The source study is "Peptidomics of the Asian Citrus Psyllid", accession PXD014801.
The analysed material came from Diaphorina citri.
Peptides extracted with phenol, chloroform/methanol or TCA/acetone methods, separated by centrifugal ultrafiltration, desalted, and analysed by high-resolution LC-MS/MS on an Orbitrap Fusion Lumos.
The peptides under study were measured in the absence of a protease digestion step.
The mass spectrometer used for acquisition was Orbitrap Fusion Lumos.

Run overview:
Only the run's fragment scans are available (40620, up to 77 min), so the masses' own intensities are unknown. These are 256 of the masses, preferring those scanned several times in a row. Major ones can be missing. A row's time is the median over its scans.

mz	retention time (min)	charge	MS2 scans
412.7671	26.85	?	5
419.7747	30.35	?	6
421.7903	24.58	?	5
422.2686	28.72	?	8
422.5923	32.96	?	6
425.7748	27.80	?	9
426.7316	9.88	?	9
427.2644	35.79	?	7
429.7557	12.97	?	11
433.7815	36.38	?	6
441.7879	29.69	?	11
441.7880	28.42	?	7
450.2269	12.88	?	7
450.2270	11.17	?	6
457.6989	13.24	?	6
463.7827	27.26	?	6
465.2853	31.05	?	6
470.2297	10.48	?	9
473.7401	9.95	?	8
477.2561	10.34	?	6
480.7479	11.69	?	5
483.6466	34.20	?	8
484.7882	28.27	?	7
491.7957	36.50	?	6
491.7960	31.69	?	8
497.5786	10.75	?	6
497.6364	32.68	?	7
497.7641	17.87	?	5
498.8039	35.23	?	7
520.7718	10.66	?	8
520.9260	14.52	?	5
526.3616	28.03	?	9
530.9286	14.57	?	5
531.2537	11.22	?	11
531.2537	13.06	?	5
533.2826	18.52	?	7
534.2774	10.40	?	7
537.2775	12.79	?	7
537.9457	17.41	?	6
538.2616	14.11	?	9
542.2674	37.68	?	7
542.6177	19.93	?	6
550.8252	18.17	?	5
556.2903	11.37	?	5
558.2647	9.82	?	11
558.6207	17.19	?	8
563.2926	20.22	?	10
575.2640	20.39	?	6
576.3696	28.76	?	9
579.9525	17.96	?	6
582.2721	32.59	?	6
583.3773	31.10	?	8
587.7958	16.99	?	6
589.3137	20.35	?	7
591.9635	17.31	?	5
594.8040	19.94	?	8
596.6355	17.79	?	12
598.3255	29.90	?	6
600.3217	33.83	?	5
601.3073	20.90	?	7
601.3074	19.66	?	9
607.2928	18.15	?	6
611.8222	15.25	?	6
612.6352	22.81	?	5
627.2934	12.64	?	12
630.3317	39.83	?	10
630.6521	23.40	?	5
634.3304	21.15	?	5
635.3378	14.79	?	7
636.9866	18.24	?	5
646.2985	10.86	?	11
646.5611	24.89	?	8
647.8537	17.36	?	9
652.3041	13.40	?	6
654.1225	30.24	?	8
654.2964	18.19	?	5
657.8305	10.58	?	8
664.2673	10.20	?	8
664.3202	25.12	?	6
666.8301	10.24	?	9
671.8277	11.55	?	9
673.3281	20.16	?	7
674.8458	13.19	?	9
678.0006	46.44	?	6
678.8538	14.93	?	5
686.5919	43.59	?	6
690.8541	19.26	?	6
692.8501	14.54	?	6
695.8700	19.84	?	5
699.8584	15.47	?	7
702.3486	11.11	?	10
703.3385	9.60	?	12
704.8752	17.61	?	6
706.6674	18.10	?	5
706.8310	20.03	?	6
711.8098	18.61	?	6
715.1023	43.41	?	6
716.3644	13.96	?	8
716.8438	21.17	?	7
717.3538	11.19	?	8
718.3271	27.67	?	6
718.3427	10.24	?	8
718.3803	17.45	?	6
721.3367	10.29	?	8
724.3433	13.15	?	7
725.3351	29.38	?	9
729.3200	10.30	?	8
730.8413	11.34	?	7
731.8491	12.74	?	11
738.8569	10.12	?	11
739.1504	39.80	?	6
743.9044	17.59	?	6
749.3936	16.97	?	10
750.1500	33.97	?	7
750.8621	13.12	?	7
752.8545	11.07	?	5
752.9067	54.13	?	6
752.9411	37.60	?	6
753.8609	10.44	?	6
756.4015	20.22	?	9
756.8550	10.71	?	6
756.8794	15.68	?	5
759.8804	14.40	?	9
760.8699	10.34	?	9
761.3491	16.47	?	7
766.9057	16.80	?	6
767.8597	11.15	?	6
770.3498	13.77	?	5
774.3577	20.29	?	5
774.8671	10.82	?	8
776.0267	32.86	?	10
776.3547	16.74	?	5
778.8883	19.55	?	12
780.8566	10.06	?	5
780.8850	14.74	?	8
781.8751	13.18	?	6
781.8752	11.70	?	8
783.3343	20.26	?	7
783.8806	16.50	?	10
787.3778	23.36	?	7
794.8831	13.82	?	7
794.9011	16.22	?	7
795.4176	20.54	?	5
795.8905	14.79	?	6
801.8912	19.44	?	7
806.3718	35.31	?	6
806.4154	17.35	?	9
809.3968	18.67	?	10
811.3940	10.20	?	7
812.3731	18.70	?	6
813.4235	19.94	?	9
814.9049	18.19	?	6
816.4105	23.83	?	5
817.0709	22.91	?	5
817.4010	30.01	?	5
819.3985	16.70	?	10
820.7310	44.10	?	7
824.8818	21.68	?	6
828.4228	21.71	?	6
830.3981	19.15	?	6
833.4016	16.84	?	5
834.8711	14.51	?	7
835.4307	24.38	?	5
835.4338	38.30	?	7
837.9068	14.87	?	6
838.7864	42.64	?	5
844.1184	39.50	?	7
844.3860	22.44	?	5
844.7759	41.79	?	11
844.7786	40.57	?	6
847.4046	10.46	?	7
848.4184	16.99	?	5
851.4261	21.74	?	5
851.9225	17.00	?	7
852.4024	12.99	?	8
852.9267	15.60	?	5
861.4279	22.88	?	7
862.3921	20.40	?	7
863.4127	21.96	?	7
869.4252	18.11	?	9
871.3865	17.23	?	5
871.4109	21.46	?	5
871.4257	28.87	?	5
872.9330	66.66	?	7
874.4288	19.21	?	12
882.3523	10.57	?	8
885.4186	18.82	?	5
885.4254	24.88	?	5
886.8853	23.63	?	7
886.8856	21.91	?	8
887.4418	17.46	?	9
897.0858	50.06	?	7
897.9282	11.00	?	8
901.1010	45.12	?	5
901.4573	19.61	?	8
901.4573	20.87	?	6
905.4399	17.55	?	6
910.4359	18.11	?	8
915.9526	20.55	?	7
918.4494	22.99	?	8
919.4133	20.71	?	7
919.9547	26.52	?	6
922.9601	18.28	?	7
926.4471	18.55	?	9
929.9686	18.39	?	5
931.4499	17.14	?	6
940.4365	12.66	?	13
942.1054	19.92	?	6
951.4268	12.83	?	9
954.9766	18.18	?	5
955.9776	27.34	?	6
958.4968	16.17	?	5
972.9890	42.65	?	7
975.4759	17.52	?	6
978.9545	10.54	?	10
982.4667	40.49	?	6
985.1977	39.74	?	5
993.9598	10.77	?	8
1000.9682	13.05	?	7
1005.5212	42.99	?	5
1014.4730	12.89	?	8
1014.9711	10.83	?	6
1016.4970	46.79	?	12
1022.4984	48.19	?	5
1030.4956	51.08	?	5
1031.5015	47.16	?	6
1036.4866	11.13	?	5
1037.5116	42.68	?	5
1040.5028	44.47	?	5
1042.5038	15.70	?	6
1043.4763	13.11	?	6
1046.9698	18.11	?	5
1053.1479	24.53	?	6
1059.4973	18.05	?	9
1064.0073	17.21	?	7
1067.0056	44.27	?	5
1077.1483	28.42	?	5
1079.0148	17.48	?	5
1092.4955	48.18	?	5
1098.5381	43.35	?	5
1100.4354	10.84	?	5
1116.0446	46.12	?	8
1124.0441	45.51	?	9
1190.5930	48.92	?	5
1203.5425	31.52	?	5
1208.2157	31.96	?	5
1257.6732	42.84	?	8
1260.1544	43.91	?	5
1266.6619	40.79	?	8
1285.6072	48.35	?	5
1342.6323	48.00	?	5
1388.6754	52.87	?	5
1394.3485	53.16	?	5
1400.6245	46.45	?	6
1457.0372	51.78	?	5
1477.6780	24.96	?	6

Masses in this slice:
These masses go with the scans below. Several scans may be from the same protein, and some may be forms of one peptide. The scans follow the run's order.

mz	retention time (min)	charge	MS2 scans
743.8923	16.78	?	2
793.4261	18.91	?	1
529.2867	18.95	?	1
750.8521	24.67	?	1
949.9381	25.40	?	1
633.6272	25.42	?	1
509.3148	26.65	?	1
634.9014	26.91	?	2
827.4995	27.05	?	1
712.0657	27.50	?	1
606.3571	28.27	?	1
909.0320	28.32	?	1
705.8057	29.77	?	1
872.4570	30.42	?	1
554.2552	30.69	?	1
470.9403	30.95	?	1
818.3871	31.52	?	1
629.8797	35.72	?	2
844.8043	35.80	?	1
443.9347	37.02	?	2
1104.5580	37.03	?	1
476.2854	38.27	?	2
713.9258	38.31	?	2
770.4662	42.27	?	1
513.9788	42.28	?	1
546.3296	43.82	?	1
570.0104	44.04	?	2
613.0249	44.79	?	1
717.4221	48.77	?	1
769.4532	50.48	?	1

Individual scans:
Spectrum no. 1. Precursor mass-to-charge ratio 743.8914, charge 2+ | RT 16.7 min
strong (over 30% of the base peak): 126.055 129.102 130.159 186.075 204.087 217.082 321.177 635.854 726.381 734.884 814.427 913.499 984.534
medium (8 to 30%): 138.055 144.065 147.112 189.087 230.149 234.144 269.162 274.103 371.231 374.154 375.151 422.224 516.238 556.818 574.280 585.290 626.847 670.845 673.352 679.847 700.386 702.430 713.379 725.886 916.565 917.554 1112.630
Peptide call: SEGTKAVTKYTSSK
Est. probability: 0.99
Protein: Histone H2B (LOC103518304, A0A1S3DIC0)
Ion assignments: 147.112 y1; 234.144 y2; 321.177 y3; 422.224 y4; 585.290 y5; 713.379 y6; 814.427 y7; 913.499 y8; 984.534 y9; 1112.630 y10; 556.818 y10(2+); 635.854 y12(2+); 217.082 b2; 274.103 b3; 375.151 b4; 574.280 b6; 673.352 b7; 129.102 y1-18; 626.847 y12-18(2+); 189.087 a2; 734.884 precursor-18(2+); 230.149 int TK

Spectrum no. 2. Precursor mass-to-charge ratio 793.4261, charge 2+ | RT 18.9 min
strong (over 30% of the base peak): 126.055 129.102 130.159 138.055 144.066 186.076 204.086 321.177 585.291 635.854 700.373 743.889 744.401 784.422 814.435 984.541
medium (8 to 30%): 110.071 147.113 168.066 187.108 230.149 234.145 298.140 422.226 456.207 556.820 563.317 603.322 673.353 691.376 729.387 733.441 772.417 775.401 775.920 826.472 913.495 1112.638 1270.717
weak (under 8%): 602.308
Against scan 1, this peptide measures about 99.07 Da heavier. The peaks in common include scan 1's y4, y5, y7, y8, y9, y10, y10(2+) and y12(2+). Shifted by that mass: scan 1's b6 to 673.353 (b7 here), b7 to 772.417 (b8 here).
Peptide call: VSEGTKAVTKYTSSK
Est. probability: 0.99
Protein: Histone H2B (LOC103518304, A0A1S3DIC0)
Ion assignments: 147.113 y1; 234.145 y2; 321.177 y3; 422.226 y4; 585.291 y5; 814.435 y7; 913.495 y8; 984.541 y9; 1112.638 y10; 556.820 y10(2+); 1270.717 y12; 635.854 y12(2+); 700.373 y13(2+); 743.889 y14(2+); 187.108 b2; 602.308 b6; 673.353 b7; 772.417 b8; 129.102 y1-18; 691.376 y13-18(2+); 298.140 b3-18; 456.207 b5-18; 784.422 precursor-18(2+); 230.149 int TK

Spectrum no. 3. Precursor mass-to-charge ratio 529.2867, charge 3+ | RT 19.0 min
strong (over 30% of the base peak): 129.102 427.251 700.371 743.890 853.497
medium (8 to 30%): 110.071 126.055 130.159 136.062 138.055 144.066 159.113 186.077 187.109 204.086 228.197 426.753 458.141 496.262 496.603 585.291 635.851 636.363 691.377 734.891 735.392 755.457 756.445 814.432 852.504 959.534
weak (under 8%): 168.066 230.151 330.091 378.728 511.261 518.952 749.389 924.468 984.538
Same neutral mass as scan 2, in a different charge state and at about the same time. The peaks in common include that scan's b2, y5, y7, y9, y12(2+), y13(2+) and y14(2+).
Peptide call: VSEGTKAVTKYTSSK
Est. probability: 0.90
Protein: Histone H2B (LOC103518304, A0A1S3DIC0)
Ion assignments: 585.291 y5; 814.432 y7; 984.538 y9; 635.851 y12(2+); 700.371 y13(2+); 743.890 y14(2+); 496.262 y14(3+); 187.109 b2; 129.102 y1-18; 691.377 y13-18(2+); 734.891 y14-18(2+); 735.392 y14-17(2+); 159.113 a2

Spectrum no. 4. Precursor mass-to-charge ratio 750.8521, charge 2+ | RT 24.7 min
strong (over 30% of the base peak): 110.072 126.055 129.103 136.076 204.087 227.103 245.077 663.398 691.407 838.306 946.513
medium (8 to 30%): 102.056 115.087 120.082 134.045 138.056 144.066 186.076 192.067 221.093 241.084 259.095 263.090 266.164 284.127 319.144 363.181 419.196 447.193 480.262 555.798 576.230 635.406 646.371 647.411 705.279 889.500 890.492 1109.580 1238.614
Peptide call: KHVNALPEGYEED
Est. probability: 0.99
Protein: Cytochrome c oxidase subunit 6A1, mitochondrial-like isoform X1 (LOC103509941, A0A1S4ECA7)
Ion assignments: 134.045 y1; 263.090 y2; 838.306 y7; 266.164 b2; 663.398 b6; 889.500 b8; 946.513 b9; 1109.580 b10; 1238.614 b11; 245.077 y2-18; 646.371 b6-17; 635.406 a6; 221.093 int GY; 227.103 int PE; 241.084 int EE-18; 259.095 int EE; 284.127 int PEG; 447.193 int PEGY; 576.230 int PEGYE; 705.279 int PEGYEE; 102.056 immonium E; 110.072 immonium H; 136.076 immonium Y

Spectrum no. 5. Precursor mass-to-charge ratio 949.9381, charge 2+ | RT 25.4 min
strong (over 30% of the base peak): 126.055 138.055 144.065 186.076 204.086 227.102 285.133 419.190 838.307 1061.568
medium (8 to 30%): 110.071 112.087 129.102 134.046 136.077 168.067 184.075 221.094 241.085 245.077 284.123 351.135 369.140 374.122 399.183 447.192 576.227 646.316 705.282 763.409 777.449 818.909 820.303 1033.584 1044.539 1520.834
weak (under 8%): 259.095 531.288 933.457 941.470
Against scan 4, this peptide measures about 398.17 Da heavier. The peaks in common include scan 4's y1 and y7. Shifted by that mass: scan 4's b6 to 1061.568 (b9 here).
Peptide call: FHNKHVNALPEGYEED
Est. probability: 0.90
Protein: Cytochrome c oxidase subunit 6A1, mitochondrial-like isoform X1 (LOC103509941, A0A1S4ECA7)
Ion assignments: 134.046 y1; 838.307 y7; 285.133 b2; 399.183 b3; 763.409 b6; 1061.568 b9; 531.288 b9(2+); 818.909 b14(2+); 245.077 y2-18; 374.122 y3-18; 820.303 y7-18; 646.316 b5-18; 1044.539 b9-17; 447.192 int PEGY; 705.282 int PEGYEE; 110.071 immonium H; 136.077 immonium Y

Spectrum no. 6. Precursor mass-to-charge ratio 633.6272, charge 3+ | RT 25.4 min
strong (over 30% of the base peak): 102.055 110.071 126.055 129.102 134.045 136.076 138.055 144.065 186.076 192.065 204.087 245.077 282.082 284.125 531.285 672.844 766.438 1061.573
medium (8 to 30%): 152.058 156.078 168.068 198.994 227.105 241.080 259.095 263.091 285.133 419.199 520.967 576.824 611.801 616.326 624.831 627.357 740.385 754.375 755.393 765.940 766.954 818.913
Same neutral mass as scan 5, in a different charge state and at about the same time. Recurring here: scan 5's b2, b9, b9(2+) and y1.
Peptide call: FHNKHVNALPEGYEED
Est. probability: 0.90
Protein: Cytochrome c oxidase subunit 6A1, mitochondrial-like isoform X1 (LOC103509941, A0A1S4ECA7)
Ion assignments: 134.045 y1; 263.091 y2; 285.133 b2; 1061.573 b9; 531.285 b9(2+); 672.844 b12(2+); 754.375 b13(2+); 245.077 y2-18; 284.125 int PEG; 102.055 immonium E; 110.071 immonium H; 136.076 immonium Y

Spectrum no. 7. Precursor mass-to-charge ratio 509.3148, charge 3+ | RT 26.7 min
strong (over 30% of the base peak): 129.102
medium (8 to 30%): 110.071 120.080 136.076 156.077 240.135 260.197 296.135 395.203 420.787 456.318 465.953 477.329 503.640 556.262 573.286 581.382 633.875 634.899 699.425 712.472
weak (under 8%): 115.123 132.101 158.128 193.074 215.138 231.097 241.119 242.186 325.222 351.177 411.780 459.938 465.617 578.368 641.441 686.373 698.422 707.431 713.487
Peptide call: KELSDLKAGKPVKI
Est. probability: 0.99
Protein: Ejaculatory bulb-specific protein 3-like (LOC108253528, A0A1S4ELV4)
Ion assignments: 132.101 y1; 260.197 y2; 456.318 y4; 641.441 y6; 712.472 y7; 420.787 y8(2+); 477.329 y9(2+); 634.899 y12(2+); 699.425 y13(2+); 573.286 b5; 686.373 b6; 633.875 b12(2+); 242.186 y2-18; 240.135 b2-18; 241.119 b2-17; 556.262 b5-17; 503.640 precursor-17(3+); 325.222 int KPV

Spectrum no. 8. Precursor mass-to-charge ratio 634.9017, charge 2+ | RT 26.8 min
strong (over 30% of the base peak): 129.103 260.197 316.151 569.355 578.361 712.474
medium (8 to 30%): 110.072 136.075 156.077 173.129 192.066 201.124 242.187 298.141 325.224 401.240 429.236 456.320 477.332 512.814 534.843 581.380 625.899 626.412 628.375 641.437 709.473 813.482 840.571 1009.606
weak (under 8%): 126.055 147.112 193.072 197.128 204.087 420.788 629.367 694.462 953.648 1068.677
Compared with scan 7, the neutral mass is about 257.13 Da lighter. Shared peaks include that scan's y2, y4, y6, y7, y8(2+) and y9(2+). Moved by the same mass: scan 7's b5 to 316.151 (b3 here), b6 to 429.236 (b4 here).
Peptide call: LSDLKAGKPVKI
Est. probability: 0.99
Protein: Ejaculatory bulb-specific protein 3-like (LOC108253528, A0A1S4ELV4)
Ion assignments: 260.197 y2; 456.320 y4; 641.437 y6; 712.474 y7; 840.571 y8; 420.788 y8(2+); 953.648 y9; 477.332 y9(2+); 1068.677 y10; 534.843 y10(2+); 578.361 y11(2+); 201.124 b2; 316.151 b3; 429.236 b4; 628.375 b6; 813.482 b8; 1009.606 b10; 569.355 b11(2+); 242.187 y2-18; 298.141 b3-18; 173.129 a2; 401.240 a4; 625.899 precursor-18(2+); 197.128 int PV; 325.224 int KPV

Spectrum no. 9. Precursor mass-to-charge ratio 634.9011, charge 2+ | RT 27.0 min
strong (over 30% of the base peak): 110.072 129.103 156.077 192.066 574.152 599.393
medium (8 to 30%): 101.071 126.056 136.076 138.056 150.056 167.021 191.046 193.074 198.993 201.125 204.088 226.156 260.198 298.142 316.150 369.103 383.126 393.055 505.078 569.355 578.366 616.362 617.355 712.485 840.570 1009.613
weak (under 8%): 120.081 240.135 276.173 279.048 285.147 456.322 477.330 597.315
Same precursor as scan 8 and at about the same time. The peaks in common include scan 8's b10, b11(2+), y2, y4, y7, y8, y9(2+) and y11(2+).
Peptide call: LSDLKAGKPVKI
Est. probability: 0.99
Protein: Ejaculatory bulb-specific protein 3-like (LOC108253528, A0A1S4ELV4)
Ion assignments: 260.198 y2; 456.322 y4; 712.485 y7; 840.570 y8; 477.330 y9(2+); 578.366 y11(2+); 201.125 b2; 316.150 b3; 1009.613 b10; 569.355 b11(2+); 298.142 b3-18

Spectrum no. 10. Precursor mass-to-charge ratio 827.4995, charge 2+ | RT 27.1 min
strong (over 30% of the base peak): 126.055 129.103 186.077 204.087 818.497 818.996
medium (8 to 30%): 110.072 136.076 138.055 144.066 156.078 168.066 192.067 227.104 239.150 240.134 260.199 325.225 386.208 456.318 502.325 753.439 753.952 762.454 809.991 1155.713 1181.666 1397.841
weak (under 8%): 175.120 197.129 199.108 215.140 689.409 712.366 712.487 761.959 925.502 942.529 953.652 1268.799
Compared with scan 8, this peptide measures about 385.20 Da heavier. Recurring here: scan 8's y2, y4 and y9. Shifted by that mass, divided by the ion's charge: scan 8's b11(2+) to 761.959 (b14(2+) here).
Peptide call: QKELSDLKAGKPVKI
Est. probability: 0.99
Protein: Ejaculatory bulb-specific protein 3-like (LOC108253528, A0A1S4ELV4)
Ion assignments: 260.199 y2; 456.318 y4; 953.652 y9; 1155.713 y11; 1268.799 y12; 1397.841 y13; 386.208 b3; 942.529 b8; 761.959 b14(2+); 239.150 b2-18; 240.134 b2-17; 925.502 b8-17; 1181.666 b11-17; 753.439 b14-17(2+); 818.497 precursor-18(2+); 818.996 precursor-17(2+); 197.129 int PV; 325.225 int KPV

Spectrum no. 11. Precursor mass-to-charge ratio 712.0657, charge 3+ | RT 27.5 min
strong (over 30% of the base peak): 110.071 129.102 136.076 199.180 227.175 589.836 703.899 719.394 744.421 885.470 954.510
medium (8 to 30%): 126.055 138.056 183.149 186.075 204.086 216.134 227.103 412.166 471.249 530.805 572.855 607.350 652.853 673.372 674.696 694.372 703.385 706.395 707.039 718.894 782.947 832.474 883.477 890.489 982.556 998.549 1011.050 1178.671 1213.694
Peptide call: LLEDVKHAELNKPRMNKV
Est. probability: 0.90
Protein: Prohormone-2-like (LOC103508851, A0A3Q0IS93)
Ion assignments: 744.421 y6; 718.894 y12(2+); 782.947 y13(2+); 832.474 y14(2+); 954.510 y16(2+); 1011.050 y17(2+); 227.175 b2; 471.249 b4; 199.180 a2; 706.395 precursor-17(3+); 110.071 immonium H; 719.394 y12(2+)+i

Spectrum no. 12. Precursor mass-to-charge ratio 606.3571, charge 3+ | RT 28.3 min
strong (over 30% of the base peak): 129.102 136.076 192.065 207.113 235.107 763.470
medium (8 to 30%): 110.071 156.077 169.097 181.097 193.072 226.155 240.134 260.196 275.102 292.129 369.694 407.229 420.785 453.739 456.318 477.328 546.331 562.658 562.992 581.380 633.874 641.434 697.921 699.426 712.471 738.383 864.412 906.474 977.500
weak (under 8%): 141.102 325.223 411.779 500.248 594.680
Against scan 7, this peptide measures about 291.13 Da heavier. Recurring here: scan 7's y2, y4, y6, y7, y8(2+), y9(2+) and y13(2+). Moved by the same mass: scan 7's b5 to 864.412 (b7 here), b6 to 977.500 (b8 here).
Peptide call: YQKELSDLKAGKPVKI
Est. probability: 0.99
Protein: Ejaculatory bulb-specific protein 3-like (LOC108253528, A0A1S4ELV4)
Ion assignments: 260.196 y2; 456.318 y4; 641.434 y6; 712.471 y7; 420.785 y8(2+); 477.328 y9(2+); 699.426 y13(2+); 763.470 y14(2+); 292.129 b2; 864.412 b7; 977.500 b8; 275.102 b2-17; 325.223 int KPV; 136.076 immonium Y

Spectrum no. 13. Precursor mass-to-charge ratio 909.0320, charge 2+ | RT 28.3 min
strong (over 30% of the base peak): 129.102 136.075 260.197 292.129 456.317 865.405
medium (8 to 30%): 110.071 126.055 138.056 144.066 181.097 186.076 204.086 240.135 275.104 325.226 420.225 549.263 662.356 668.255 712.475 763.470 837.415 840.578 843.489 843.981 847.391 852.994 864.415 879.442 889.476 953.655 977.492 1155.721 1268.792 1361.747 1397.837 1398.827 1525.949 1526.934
The same neutral mass as scan 12, in a different charge state and at about the same time. The peaks in common include that scan's b2, b7, b8, y2, y4, y7 and y14(2+).
Peptide call: YQKELSDLKAGKPVKI
Est. probability: 0.99
Protein: Ejaculatory bulb-specific protein 3-like (LOC108253528, A0A1S4ELV4)
Ion assignments: 260.197 y2; 456.317 y4; 712.475 y7; 840.578 y8; 953.655 y9; 1155.721 y11; 1268.792 y12; 1397.837 y13; 1525.949 y14; 763.470 y14(2+); 292.129 b2; 420.225 b3; 549.263 b4; 662.356 b5; 864.415 b7; 977.492 b8; 1361.747 b12; 843.489 b15(2+); 275.104 b2-17; 847.391 b7-17; 325.226 int KPV; 136.075 immonium Y

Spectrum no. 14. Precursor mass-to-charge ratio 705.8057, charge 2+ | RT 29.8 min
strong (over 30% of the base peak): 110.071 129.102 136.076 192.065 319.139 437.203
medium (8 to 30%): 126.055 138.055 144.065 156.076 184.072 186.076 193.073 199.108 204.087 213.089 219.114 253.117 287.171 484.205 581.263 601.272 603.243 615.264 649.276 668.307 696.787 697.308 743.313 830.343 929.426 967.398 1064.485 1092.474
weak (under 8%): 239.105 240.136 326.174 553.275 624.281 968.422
Peptide call: GSGLEHSFGGYHY
Est. probability: 0.99
Protein: Skin secretory protein xP2-like (LOC103513981, A0A3Q0J823)
Ion assignments: 319.139 y2; 743.313 y6; 830.343 y7; 967.398 y8; 484.205 y8(2+); 581.263 b6; 668.307 b7; 929.426 b10; 1092.474 b11; 615.264 b12(2+); 184.072 b3-18; 553.275 a6; 110.071 immonium H; 136.076 immonium Y

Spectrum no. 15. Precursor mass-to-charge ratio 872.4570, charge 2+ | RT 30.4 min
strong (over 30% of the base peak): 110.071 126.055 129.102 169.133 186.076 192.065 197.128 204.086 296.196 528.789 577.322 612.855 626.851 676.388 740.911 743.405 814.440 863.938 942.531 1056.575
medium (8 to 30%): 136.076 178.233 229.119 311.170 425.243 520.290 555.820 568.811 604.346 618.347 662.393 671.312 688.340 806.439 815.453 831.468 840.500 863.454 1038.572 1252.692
Peptide call: ATDSRIVAKNPVVEMD-[Amidated]
Est. probability: 0.99
Protein: isocitrate dehydrogenase (NADP(+)) (LOC103517970, A0A3Q0JEQ3)
Ion assignments: 688.340 y6; 743.405 b7; 814.440 b8; 942.531 b9; 1056.575 b10; 528.789 b10(2+); 577.322 b11(2+); 1252.692 b12; 626.851 b12(2+); 676.388 b13(2+); 740.911 b14(2+); 806.439 b15(2+); 1038.572 b10-18; 520.290 b10-17(2+); 568.811 b11-17(2+); 618.347 b12-17(2+); 863.454 precursor-18(2+); 863.938 precursor-17(2+); 169.133 int PV-28; 197.128 int PV; 229.119 int VE; 296.196 int PVV; 311.170 int NPV

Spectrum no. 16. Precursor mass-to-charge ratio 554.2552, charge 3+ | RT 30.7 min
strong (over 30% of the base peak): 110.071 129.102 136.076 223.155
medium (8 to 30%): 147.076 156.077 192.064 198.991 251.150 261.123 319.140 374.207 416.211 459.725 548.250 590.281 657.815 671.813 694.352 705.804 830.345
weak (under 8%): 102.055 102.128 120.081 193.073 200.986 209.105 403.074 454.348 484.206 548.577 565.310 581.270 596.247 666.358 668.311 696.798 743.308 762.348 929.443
Relative to scan 14, this peptide measures about 250.15 Da heavier. Recurring here: that scan's y2, y6, y7 and y8(2+).
Peptide call: HIGSGLEHSFGGYHY
Est. probability: 0.99
Protein: Skin secretory protein xP2-like (LOC103513981, A0A3Q0J823)
Ion assignments: 319.140 y2; 596.247 y5; 743.308 y6; 830.345 y7; 484.206 y8(2+); 705.804 y13(2+); 762.348 y14(2+); 251.150 b2; 565.310 b6; 694.352 b7; 416.211 b8(2+); 459.725 b9(2+); 590.281 b12(2+); 671.813 b13(2+); 696.798 y13-18(2+); 581.270 b12-18(2+); 223.155 a2; 666.358 a7; 548.250 precursor-18(3+); 548.577 precursor-17(3+); 102.055 immonium E; 110.071 immonium H; 120.081 immonium F; 136.076 immonium Y

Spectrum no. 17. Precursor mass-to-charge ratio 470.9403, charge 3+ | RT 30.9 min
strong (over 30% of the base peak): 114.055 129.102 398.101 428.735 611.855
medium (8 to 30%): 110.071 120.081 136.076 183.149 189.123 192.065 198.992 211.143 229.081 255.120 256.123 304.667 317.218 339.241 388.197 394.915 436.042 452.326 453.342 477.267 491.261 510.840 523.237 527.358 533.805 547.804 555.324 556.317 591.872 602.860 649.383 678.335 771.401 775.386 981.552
Peptide call: [Acetyl]-ADSGKRNIPIKLG
Est. probability: 0.99
Protein: Alpha-crystallin B chain (LOC103518597, A0A1S4EMS5)
Ion assignments: 189.123 y2; 317.218 y3; 527.358 y5; 591.872 y11(2+); 394.915 y11(3+); 649.383 y12(2+); 114.055 b1; 229.081 b2; 491.261 b9(2+); 547.804 b10(2+); 611.855 b11(2+); 339.241 int PIK; 452.326 int IPIK

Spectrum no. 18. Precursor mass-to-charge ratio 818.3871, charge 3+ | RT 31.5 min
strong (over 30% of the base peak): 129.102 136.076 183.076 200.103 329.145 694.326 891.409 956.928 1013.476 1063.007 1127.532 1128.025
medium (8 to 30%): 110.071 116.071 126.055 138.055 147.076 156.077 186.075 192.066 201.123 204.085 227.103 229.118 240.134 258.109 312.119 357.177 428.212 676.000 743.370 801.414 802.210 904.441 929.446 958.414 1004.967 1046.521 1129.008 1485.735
Peptide call: AQEVIMFGNQQNRAGDGRNNYA
Est. probability: 0.90
Protein: Prohormone-2-like (LOC103508851, A0A3Q0IS93)
Ion assignments: 694.326 y6; 891.409 y16(2+); 956.928 y17(2+); 1013.476 y18(2+); 1063.007 y19(2+); 1127.532 y20(2+); 200.103 b2; 329.145 b3; 428.212 b4; 1004.967 y18-17(2+); 183.076 b2-17; 312.119 b3-17; 201.123 int EV-28; 229.118 int EV; 258.109 int QE; 357.177 int QEV; 136.076 immonium Y; 1128.025 y20(2+)+i

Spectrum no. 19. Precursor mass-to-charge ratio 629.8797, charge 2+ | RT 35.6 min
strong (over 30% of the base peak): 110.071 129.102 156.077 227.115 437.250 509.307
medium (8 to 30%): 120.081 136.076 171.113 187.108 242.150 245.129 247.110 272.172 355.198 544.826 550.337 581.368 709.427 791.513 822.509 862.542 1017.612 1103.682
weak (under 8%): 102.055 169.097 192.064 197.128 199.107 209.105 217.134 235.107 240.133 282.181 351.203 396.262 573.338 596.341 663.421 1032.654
Peptide call: LGAPEKLIPIAH
Est. probability: 0.99
Protein: Alpha-crystallin B chain (LOC103518597, A0A1S4EMS5)
Ion assignments: 156.077 y1; 227.115 y2; 437.250 y4; 550.337 y5; 663.421 y6; 791.513 y7; 396.262 y7(2+); 1017.612 y9; 509.307 y9(2+); 544.826 y10(2+); 573.338 y11(2+); 171.113 b2; 242.150 b3; 596.341 b6; 709.427 b7; 822.509 b8; 1032.654 b10; 1103.682 b11; 209.105 y2-18; 169.097 int AP; 282.181 int PIA; 355.198 int PEK; 581.368 int PEKLI; 102.055 immonium E; 110.071 immonium H

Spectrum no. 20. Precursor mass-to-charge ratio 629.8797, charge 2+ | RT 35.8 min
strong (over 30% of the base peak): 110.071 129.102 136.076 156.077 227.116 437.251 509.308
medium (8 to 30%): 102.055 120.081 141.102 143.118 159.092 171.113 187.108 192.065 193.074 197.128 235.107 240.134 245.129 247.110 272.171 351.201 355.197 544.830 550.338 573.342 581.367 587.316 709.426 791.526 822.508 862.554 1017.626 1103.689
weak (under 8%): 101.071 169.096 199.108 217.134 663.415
The same precursor as scan 19 and at about the same time. Shared peaks include that scan's y4, y5, y6, y7, y9, y9(2+), y10(2+) and y11(2+).
Peptide call: LGAPEKLIPIAH
Est. probability: 0.99
Protein: Alpha-crystallin B chain (LOC103518597, A0A1S4EMS5)
Ion assignments: 156.077 y1; 227.116 y2; 437.251 y4; 550.338 y5; 663.415 y6; 791.526 y7; 1017.626 y9; 509.308 y9(2+); 544.830 y10(2+); 573.342 y11(2+); 171.113 b2; 709.426 b7; 822.508 b8; 1103.689 b11; 143.118 a2; 141.102 int AP-28; 169.096 int AP; 355.197 int PEK; 581.367 int PEKLI; 102.055 immonium E; 110.071 immonium H

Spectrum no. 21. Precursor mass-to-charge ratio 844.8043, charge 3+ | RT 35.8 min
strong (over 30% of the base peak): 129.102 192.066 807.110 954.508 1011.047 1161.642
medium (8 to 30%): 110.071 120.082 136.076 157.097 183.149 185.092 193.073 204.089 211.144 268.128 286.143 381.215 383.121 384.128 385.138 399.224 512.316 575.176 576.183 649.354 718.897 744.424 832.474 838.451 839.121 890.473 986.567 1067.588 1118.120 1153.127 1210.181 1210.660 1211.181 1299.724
Relative to scan 11, the neutral mass is about 398.22 Da heavier. Shared peaks include that scan's y6, y12(2+), y14(2+), y16(2+) and y17(2+).
Peptide call: LPSTLLEDVKHAELNKPRMNKV
Est. probability: 0.99
Protein: Prohormone-2-like (LOC103508851, A0A3Q0IS93)
Ion assignments: 744.424 y6; 986.567 y8; 1299.724 y11; 718.897 y12(2+); 832.474 y14(2+); 954.508 y16(2+); 1011.047 y17(2+); 1067.588 y18(2+); 1118.120 y19(2+); 1161.642 y20(2+); 1210.181 y21(2+); 807.110 y21(3+); 211.144 b2; 399.224 b4; 512.316 b5; 1210.660 y10-18; 1153.127 y20-17(2+); 381.215 b4-18; 183.149 a2; 839.121 precursor-17(3+); 157.097 int PS-28; 185.092 int PS; 110.071 immonium H

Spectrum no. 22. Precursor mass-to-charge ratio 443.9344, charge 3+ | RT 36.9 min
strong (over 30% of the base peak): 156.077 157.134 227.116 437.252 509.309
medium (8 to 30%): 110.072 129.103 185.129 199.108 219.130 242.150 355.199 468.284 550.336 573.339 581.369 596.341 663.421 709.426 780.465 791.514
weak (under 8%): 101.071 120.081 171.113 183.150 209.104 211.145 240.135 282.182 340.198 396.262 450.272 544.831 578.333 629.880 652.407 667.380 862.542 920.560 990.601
Against scan 19, this peptide measures about 71.04 Da heavier. Shared peaks include scan 19's y4, y5, y6, y7, y7(2+), y9(2+), y10(2+) and y11(2+). Shifted by that mass: scan 19's b2 to 242.150 (b3 here), b6 to 667.380 (b7 here), b7 to 780.465 (b8 here).
Peptide call: ALGAPEKLIPIAH
Est. probability: 0.99
Protein: Alpha-crystallin B chain (LOC103518597, A0A1S4EMS5)
Ion assignments: 156.077 y1; 227.116 y2; 340.198 y3; 437.252 y4; 219.130 y4(2+); 550.336 y5; 663.421 y6; 791.514 y7; 396.262 y7(2+); 920.560 y8; 509.309 y9(2+); 544.831 y10(2+); 573.339 y11(2+); 629.880 y12(2+); 185.129 b2; 242.150 b3; 667.380 b7; 780.465 b8; 990.601 b10; 209.104 y2-18; 157.134 a2; 171.113 int LG; 183.150 int IP-28; 211.145 int IP; 282.182 int PIA; 355.199 int PEK; 468.284 int PEKL; 581.369 int PEKLI; 110.072 immonium H

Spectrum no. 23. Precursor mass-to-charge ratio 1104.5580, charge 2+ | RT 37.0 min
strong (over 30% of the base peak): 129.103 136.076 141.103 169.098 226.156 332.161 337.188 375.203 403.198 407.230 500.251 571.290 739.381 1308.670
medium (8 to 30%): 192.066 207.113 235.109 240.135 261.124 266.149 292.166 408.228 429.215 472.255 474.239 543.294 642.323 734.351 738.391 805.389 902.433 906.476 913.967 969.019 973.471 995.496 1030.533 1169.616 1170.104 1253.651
Peptide call: unidentified

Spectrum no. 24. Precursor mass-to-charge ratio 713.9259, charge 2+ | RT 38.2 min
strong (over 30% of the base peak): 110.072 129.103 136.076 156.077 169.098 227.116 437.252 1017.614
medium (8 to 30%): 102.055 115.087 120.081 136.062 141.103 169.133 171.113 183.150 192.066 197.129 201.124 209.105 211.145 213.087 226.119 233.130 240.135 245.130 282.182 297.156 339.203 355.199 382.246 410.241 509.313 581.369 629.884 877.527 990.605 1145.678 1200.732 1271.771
Against scan 22, the neutral mass is about 97.06 Da heavier. The peaks in common include scan 22's y1, y2, y4, y9(2+) and y12(2+). Moved by the same mass: that scan's b2 to 282.182 (b3 here), b3 to 339.203 (b4 here), b8 to 877.527 (b9 here), y8 to 1017.614 (y9 here).
Peptide call: PALGAPEKLIPIAH
Est. probability: 0.99
Protein: Alpha-crystallin B chain (LOC103518597, A0A1S4EMS5)
Ion assignments: 156.077 y1; 227.116 y2; 437.252 y4; 1017.614 y9; 509.313 y9(2+); 1145.678 y11; 629.884 y12(2+); 169.098 b2; 282.182 b3; 339.203 b4; 410.241 b5; 877.527 b9; 990.605 b10; 1200.732 b12; 1271.771 b13; 209.105 y2-18; 141.103 a2; 382.246 a5; 171.113 int LG; 183.150 int IP-28; 211.145 int IP; 226.119 int GAP; 355.199 int PEK; 581.369 int PEKLI; 102.055 immonium E; 110.072 immonium H

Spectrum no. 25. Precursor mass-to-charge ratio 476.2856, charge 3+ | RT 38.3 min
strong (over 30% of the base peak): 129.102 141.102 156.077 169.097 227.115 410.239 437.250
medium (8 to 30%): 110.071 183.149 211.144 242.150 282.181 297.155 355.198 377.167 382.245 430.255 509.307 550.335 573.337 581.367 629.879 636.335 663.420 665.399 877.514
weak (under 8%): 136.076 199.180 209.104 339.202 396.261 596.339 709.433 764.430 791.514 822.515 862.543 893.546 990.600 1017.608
Same neutral mass as scan 24, at another charge and at about the same time. Recurring here: that scan's b9, b10, y1, y2, y4, y9, y9(2+) and y12(2+).
Peptide call: PALGAPEKLIPIAH
Est. probability: 0.99
Protein: Alpha-crystallin B chain (LOC103518597, A0A1S4EMS5)
Ion assignments: 156.077 y1; 227.115 y2; 437.250 y4; 550.335 y5; 663.420 y6; 791.514 y7; 396.261 y7(2+); 1017.608 y9; 509.307 y9(2+); 573.337 y11(2+); 629.879 y12(2+); 665.399 y13(2+); 169.097 b2; 282.181 b3; 339.202 b4; 410.239 b5; 636.335 b7; 764.430 b8; 877.514 b9; 990.600 b10; 209.104 y2-18; 430.255 b9-18(2+); 141.102 a2; 382.245 a5; 183.149 int IP-28; 211.144 int IP; 242.150 int ALG; 355.198 int PEK; 581.367 int PEKLI; 110.071 immonium H

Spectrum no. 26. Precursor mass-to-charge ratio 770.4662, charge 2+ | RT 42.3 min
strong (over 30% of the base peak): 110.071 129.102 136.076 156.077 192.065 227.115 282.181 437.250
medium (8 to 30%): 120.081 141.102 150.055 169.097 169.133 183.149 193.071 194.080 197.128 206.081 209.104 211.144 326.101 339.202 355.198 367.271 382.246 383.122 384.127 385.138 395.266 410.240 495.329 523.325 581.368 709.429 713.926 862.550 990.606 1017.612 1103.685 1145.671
Relative to scan 24, the neutral mass is about 113.08 Da heavier. Shared peaks include that scan's y1, y2, y4, y9 and y11. Shifted by that mass: that scan's b2 to 282.181 (b3 here), b3 to 395.266 (b4 here), b5 to 523.325 (b6 here), b9 to 990.606 (b10 here), b10 to 1103.685 (b11 here).
Peptide call: LPALGAPEKLIPIAH
Est. probability: 0.99
Protein: Alpha-crystallin B chain (LOC103518597, A0A1S4EMS5)
Ion assignments: 156.077 y1; 227.115 y2; 437.250 y4; 1017.612 y9; 1145.671 y11; 713.926 y14(2+); 211.144 b2; 282.181 b3; 395.266 b4; 523.325 b6; 990.606 b10; 1103.685 b11; 209.104 y2-18; 183.149 a2; 367.271 a4; 495.329 a6; 141.102 int PA-28; 169.097 int PA; 339.202 int PALG; 355.198 int PEK; 410.240 int PALGA; 581.368 int PEKLI; 110.071 immonium H

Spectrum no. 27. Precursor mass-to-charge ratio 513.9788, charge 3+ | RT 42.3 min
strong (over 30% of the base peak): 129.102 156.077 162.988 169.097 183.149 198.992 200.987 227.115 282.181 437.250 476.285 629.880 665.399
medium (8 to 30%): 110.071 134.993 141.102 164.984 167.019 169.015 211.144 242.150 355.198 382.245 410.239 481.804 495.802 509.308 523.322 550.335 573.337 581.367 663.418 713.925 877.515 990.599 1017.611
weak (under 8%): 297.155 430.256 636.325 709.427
The same neutral mass as scan 26, at another charge and at about the same time. Shared peaks include scan 26's b3, b6, b10, y1, y2, y4, y9 and y14(2+).
Peptide call: LPALGAPEKLIPIAH
Est. probability: 0.99
Protein: Alpha-crystallin B chain (LOC103518597, A0A1S4EMS5)
Ion assignments: 156.077 y1; 227.115 y2; 437.250 y4; 550.335 y5; 663.418 y6; 1017.611 y9; 509.308 y9(2+); 573.337 y11(2+); 629.880 y12(2+); 665.399 y13(2+); 713.925 y14(2+); 476.285 y14(3+); 211.144 b2; 282.181 b3; 523.322 b6; 877.515 b9; 990.599 b10; 495.802 b10(2+); 430.256 b9-18(2+); 183.149 a2; 141.102 int PA-28; 169.097 int PA; 242.150 int ALG; 355.198 int PEK; 410.239 int PALGA; 581.367 int PEKLI; 110.071 immonium H

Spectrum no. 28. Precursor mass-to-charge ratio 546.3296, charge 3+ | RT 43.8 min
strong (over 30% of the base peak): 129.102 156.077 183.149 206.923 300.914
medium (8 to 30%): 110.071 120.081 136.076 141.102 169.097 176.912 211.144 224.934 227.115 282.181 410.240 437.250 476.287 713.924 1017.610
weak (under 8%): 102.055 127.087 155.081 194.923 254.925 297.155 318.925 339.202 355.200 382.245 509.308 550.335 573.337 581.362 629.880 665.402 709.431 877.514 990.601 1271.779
Compared with scan 26, the neutral mass is about 97.05 Da heavier. Recurring here: scan 26's y1, y2, y4, y9 and y14(2+).
Peptide call: PLPALGAPEKLIPIAH
Est. probability: 0.99
Protein: Alpha-crystallin B chain (LOC103518597, A0A1S4EMS5)
Ion assignments: 156.077 y1; 227.115 y2; 437.250 y4; 550.335 y5; 1017.610 y9; 509.308 y9(2+); 573.337 y11(2+); 629.880 y12(2+); 665.402 y13(2+); 713.924 y14(2+); 476.287 y14(3+); 211.144 b2; 183.149 a2; 282.181 int LPA; 339.202 int PALG; 355.200 int PEK; 410.240 int PALGA; 581.362 int PEKLI; 102.055 immonium E; 110.071 immonium H

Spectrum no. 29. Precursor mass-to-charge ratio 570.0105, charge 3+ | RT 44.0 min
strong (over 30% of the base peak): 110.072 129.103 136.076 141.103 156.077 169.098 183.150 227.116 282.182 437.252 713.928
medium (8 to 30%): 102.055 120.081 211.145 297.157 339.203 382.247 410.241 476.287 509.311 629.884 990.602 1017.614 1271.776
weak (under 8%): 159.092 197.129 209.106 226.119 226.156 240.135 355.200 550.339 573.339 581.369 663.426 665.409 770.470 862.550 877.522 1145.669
Relative to scan 28, the neutral mass is about 71.04 Da heavier. Recurring here: scan 28's y5, y9, y9(2+), y11(2+), y12(2+), y13(2+), y14(2+) and y14(3+). Moved by the same mass: that scan's b2 to 282.182 (b3 here).
Peptide call: APLPALGAPEKLIPIAH
Est. probability: 0.99
Protein: Alpha-crystallin B chain (LOC103518597, A0A1S4EMS5)
Ion assignments: 156.077 y1; 227.116 y2; 437.252 y4; 550.339 y5; 663.426 y6; 1017.614 y9; 509.311 y9(2+); 1145.669 y11; 573.339 y11(2+); 629.884 y12(2+); 665.409 y13(2+); 713.928 y14(2+); 476.287 y14(3+); 770.470 y15(2+); 169.098 b2; 282.182 b3; 1271.776 b13; 209.106 y2-18; 141.103 a2; 183.150 int PL-28; 211.145 int PL; 226.119 int GAP; 339.203 int PALG; 355.200 int PEK; 410.241 int PALGA; 581.369 int PEKLI; 102.055 immonium E; 110.072 immonium H

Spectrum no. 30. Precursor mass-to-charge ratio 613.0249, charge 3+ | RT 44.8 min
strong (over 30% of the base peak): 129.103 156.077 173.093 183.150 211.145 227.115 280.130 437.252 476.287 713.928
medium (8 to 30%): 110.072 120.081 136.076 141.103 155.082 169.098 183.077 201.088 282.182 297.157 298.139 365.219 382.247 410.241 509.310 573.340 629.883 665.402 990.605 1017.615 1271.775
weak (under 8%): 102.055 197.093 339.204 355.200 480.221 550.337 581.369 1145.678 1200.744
Against scan 29, this peptide measures about 129.04 Da heavier. Recurring here: that scan's y5, y9, y9(2+), y11, y11(2+), y12(2+), y13(2+) and y14(2+). Shifted by that mass: that scan's b2 to 298.139 (b3 here).
Peptide call: EAPLPALGAPEKLIPIAH
Est. probability: 0.99
Protein: Alpha-crystallin B chain (LOC103518597, A0A1S4EMS5)
Ion assignments: 156.077 y1; 227.115 y2; 437.252 y4; 550.337 y5; 1017.615 y9; 509.310 y9(2+); 1145.678 y11; 573.340 y11(2+); 629.883 y12(2+); 665.402 y13(2+); 713.928 y14(2+); 201.088 b2; 298.139 b3; 183.077 b2-18; 280.130 b3-18; 102.055 a1; 173.093 a2; 141.103 int AP-28; 169.098 int AP; 183.150 int PL-28; 211.145 int PL; 282.182 int APL; 339.204 int PALG; 355.200 int PEK; 410.241 int PALGA; 581.369 int PEKLI; 110.072 immonium H

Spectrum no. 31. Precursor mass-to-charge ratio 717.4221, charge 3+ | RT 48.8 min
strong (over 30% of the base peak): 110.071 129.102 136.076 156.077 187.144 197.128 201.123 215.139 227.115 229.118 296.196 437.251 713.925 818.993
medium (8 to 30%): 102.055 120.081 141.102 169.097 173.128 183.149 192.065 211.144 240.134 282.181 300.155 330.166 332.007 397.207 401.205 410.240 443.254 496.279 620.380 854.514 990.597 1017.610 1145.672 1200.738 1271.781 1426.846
Relative to scan 30, the neutral mass is about 313.19 Da heavier. The peaks in common include scan 30's y1, y2, y4, y9, y11 and y14(2+).
Peptide call: LTVEAPLPALGAPEKLIPIAH
Est. probability: 0.90
Protein: Alpha-crystallin B chain (LOC103518597, A0A1S4EMS5)
Ion assignments: 156.077 y1; 227.115 y2; 437.251 y4; 1017.610 y9; 1145.672 y11; 1426.846 y14; 713.925 y14(2+); 818.993 y16(2+); 854.514 y17(2+); 215.139 b2; 443.254 b4; 197.128 b2-18; 296.196 b3-18; 496.279 b5-18; 187.144 a2; 141.102 int AP-28; 169.097 int AP; 173.128 int TV-28; 183.149 int PL-28; 201.123 int TV; 211.144 int PL; 229.118 int VE; 282.181 int APL; 300.155 int VEA; 330.166 int TVE; 397.207 int VEAP; 401.205 int TVEA; 410.240 int PALGA; 102.055 immonium E; 110.071 immonium H

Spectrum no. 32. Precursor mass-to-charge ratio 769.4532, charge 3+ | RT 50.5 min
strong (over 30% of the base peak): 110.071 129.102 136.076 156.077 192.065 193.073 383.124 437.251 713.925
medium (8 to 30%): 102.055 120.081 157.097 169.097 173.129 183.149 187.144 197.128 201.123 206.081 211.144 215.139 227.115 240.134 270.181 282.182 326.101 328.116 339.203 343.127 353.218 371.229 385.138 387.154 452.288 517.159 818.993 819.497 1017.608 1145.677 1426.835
Compared with scan 31, the neutral mass is about 156.09 Da heavier. Shared peaks include scan 31's y1, y2, y4, y9, y11, y14, y14(2+) and y16(2+). Moved by the same mass: that scan's b2 to 371.229 (b4 here).
Peptide call: GVLTVEAPLPALGAPEKLIPIAH
Est. probability: 0.90
Protein: Alpha-crystallin B chain (LOC103518597, A0A1S4EMS5)
Ion assignments: 156.077 y1; 227.115 y2; 437.251 y4; 1017.608 y9; 1145.677 y11; 1426.835 y14; 713.925 y14(2+); 818.993 y16(2+); 157.097 b2; 270.181 b3; 371.229 b4; 353.218 b4-18; 452.288 b5-18; 129.102 a2; 169.097 int AP; 173.129 int TV-28; 183.149 int PL-28; 187.144 int LT-28; 197.128 int LT-18; 201.123 int TV; 211.144 int PL; 215.139 int LT; 282.182 int APL; 339.203 int PALG; 102.055 immonium E; 110.071 immonium H; 819.497 y16(2+)+i

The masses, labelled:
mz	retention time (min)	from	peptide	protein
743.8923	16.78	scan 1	SEGTKAVTKYTSSK	Histone H2B (A0A1S3DIC0)
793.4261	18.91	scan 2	VSEGTKAVTKYTSSK	Histone H2B (A0A1S3DIC0)
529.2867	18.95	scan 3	VSEGTKAVTKYTSSK	Histone H2B (A0A1S3DIC0)
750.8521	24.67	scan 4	KHVNALPEGYEED	Cytochrome c oxidase subunit 6A1, mitochondrial-like isoform X1 (A0A1S4ECA7)
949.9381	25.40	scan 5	FHNKHVNALPEGYEED	Cytochrome c oxidase subunit 6A1, mitochondrial-like isoform X1 (A0A1S4ECA7)
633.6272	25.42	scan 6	FHNKHVNALPEGYEED	Cytochrome c oxidase subunit 6A1, mitochondrial-like isoform X1 (A0A1S4ECA7)
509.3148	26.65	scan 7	KELSDLKAGKPVKI	Ejaculatory bulb-specific protein 3-like (A0A1S4ELV4)
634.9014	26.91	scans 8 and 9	LSDLKAGKPVKI	Ejaculatory bulb-specific protein 3-like (A0A1S4ELV4)
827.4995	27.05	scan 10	QKELSDLKAGKPVKI	Ejaculatory bulb-specific protein 3-like (A0A1S4ELV4)
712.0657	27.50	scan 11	LLEDVKHAELNKPRMNKV	Prohormone-2-like (A0A3Q0IS93)
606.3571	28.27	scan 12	YQKELSDLKAGKPVKI	Ejaculatory bulb-specific protein 3-like (A0A1S4ELV4)
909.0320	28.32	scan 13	YQKELSDLKAGKPVKI	Ejaculatory bulb-specific protein 3-like (A0A1S4ELV4)
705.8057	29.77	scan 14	GSGLEHSFGGYHY	Skin secretory protein xP2-like (A0A3Q0J823)
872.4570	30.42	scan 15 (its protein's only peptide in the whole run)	ATDSRIVAKNPVVEMD-[Amidated]	isocitrate dehydrogenase (NADP(+)) (A0A3Q0JEQ3) (rests on one peptide)
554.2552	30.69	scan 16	HIGSGLEHSFGGYHY	Skin secretory protein xP2-like (A0A3Q0J823)
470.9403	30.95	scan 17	[Acetyl]-ADSGKRNIPIKLG	Alpha-crystallin B chain (A0A1S4EMS5)
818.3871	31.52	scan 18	AQEVIMFGNQQNRAGDGRNNYA	Prohormone-2-like (A0A3Q0IS93)
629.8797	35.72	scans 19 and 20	LGAPEKLIPIAH	Alpha-crystallin B chain (A0A1S4EMS5)
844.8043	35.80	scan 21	LPSTLLEDVKHAELNKPRMNKV	Prohormone-2-like (A0A3Q0IS93)
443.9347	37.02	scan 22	ALGAPEKLIPIAH	Alpha-crystallin B chain (A0A1S4EMS5)
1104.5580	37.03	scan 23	unknown	-
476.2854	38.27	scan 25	PALGAPEKLIPIAH	Alpha-crystallin B chain (A0A1S4EMS5)
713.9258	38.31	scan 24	PALGAPEKLIPIAH	Alpha-crystallin B chain (A0A1S4EMS5)
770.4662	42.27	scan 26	LPALGAPEKLIPIAH	Alpha-crystallin B chain (A0A1S4EMS5)
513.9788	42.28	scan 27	LPALGAPEKLIPIAH	Alpha-crystallin B chain (A0A1S4EMS5)
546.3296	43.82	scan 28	PLPALGAPEKLIPIAH	Alpha-crystallin B chain (A0A1S4EMS5)
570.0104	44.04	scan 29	APLPALGAPEKLIPIAH	Alpha-crystallin B chain (A0A1S4EMS5)
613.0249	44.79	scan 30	EAPLPALGAPEKLIPIAH	Alpha-crystallin B chain (A0A1S4EMS5)
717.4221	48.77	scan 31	LTVEAPLPALGAPEKLIPIAH	Alpha-crystallin B chain (A0A1S4EMS5)
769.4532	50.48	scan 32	GVLTVEAPLPALGAPEKLIPIAH	Alpha-crystallin B chain (A0A1S4EMS5)

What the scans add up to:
- Scans 1, 2 and 3: 2 peptides of Histone H2B (LOC103518304, A0A1S3DIC0). These scans cover residues 112-126 of its 126 residues.
- Scans 4, 5 and 6: 2 peptides of Cytochrome c oxidase subunit 6A1, mitochondrial-like isoform X1 (LOC103509941, A0A1S4ECA7). These scans cover residues 90-105 of its 105 residues.
- Scans 7, 8, 9, 10, 12 and 13: 4 peptides of Ejaculatory bulb-specific protein 3-like (LOC108253528, A0A1S4ELV4). These scans cover residues 121-136 of its 136 residues.
- Scans 11, 18 and 21: 3 peptides of Prohormone-2-like (LOC103508851, A0A3Q0IS93). These scans cover residues 19-40 and 43-64 of its 292 residues.
- Scans 14 and 16: 2 peptides of Skin secretory protein xP2-like (LOC103513981, A0A3Q0J823). These scans cover residues 456-470 of its 560 residues.
- Scans 17, 19, 20, 22, 24, 25, 26, 27, 28, 29, 30, 31 and 32: 10 peptides of Alpha-crystallin B chain (LOC103518597, A0A1S4EMS5). These scans cover residues 2-14 and 172-194 of its 194 residues.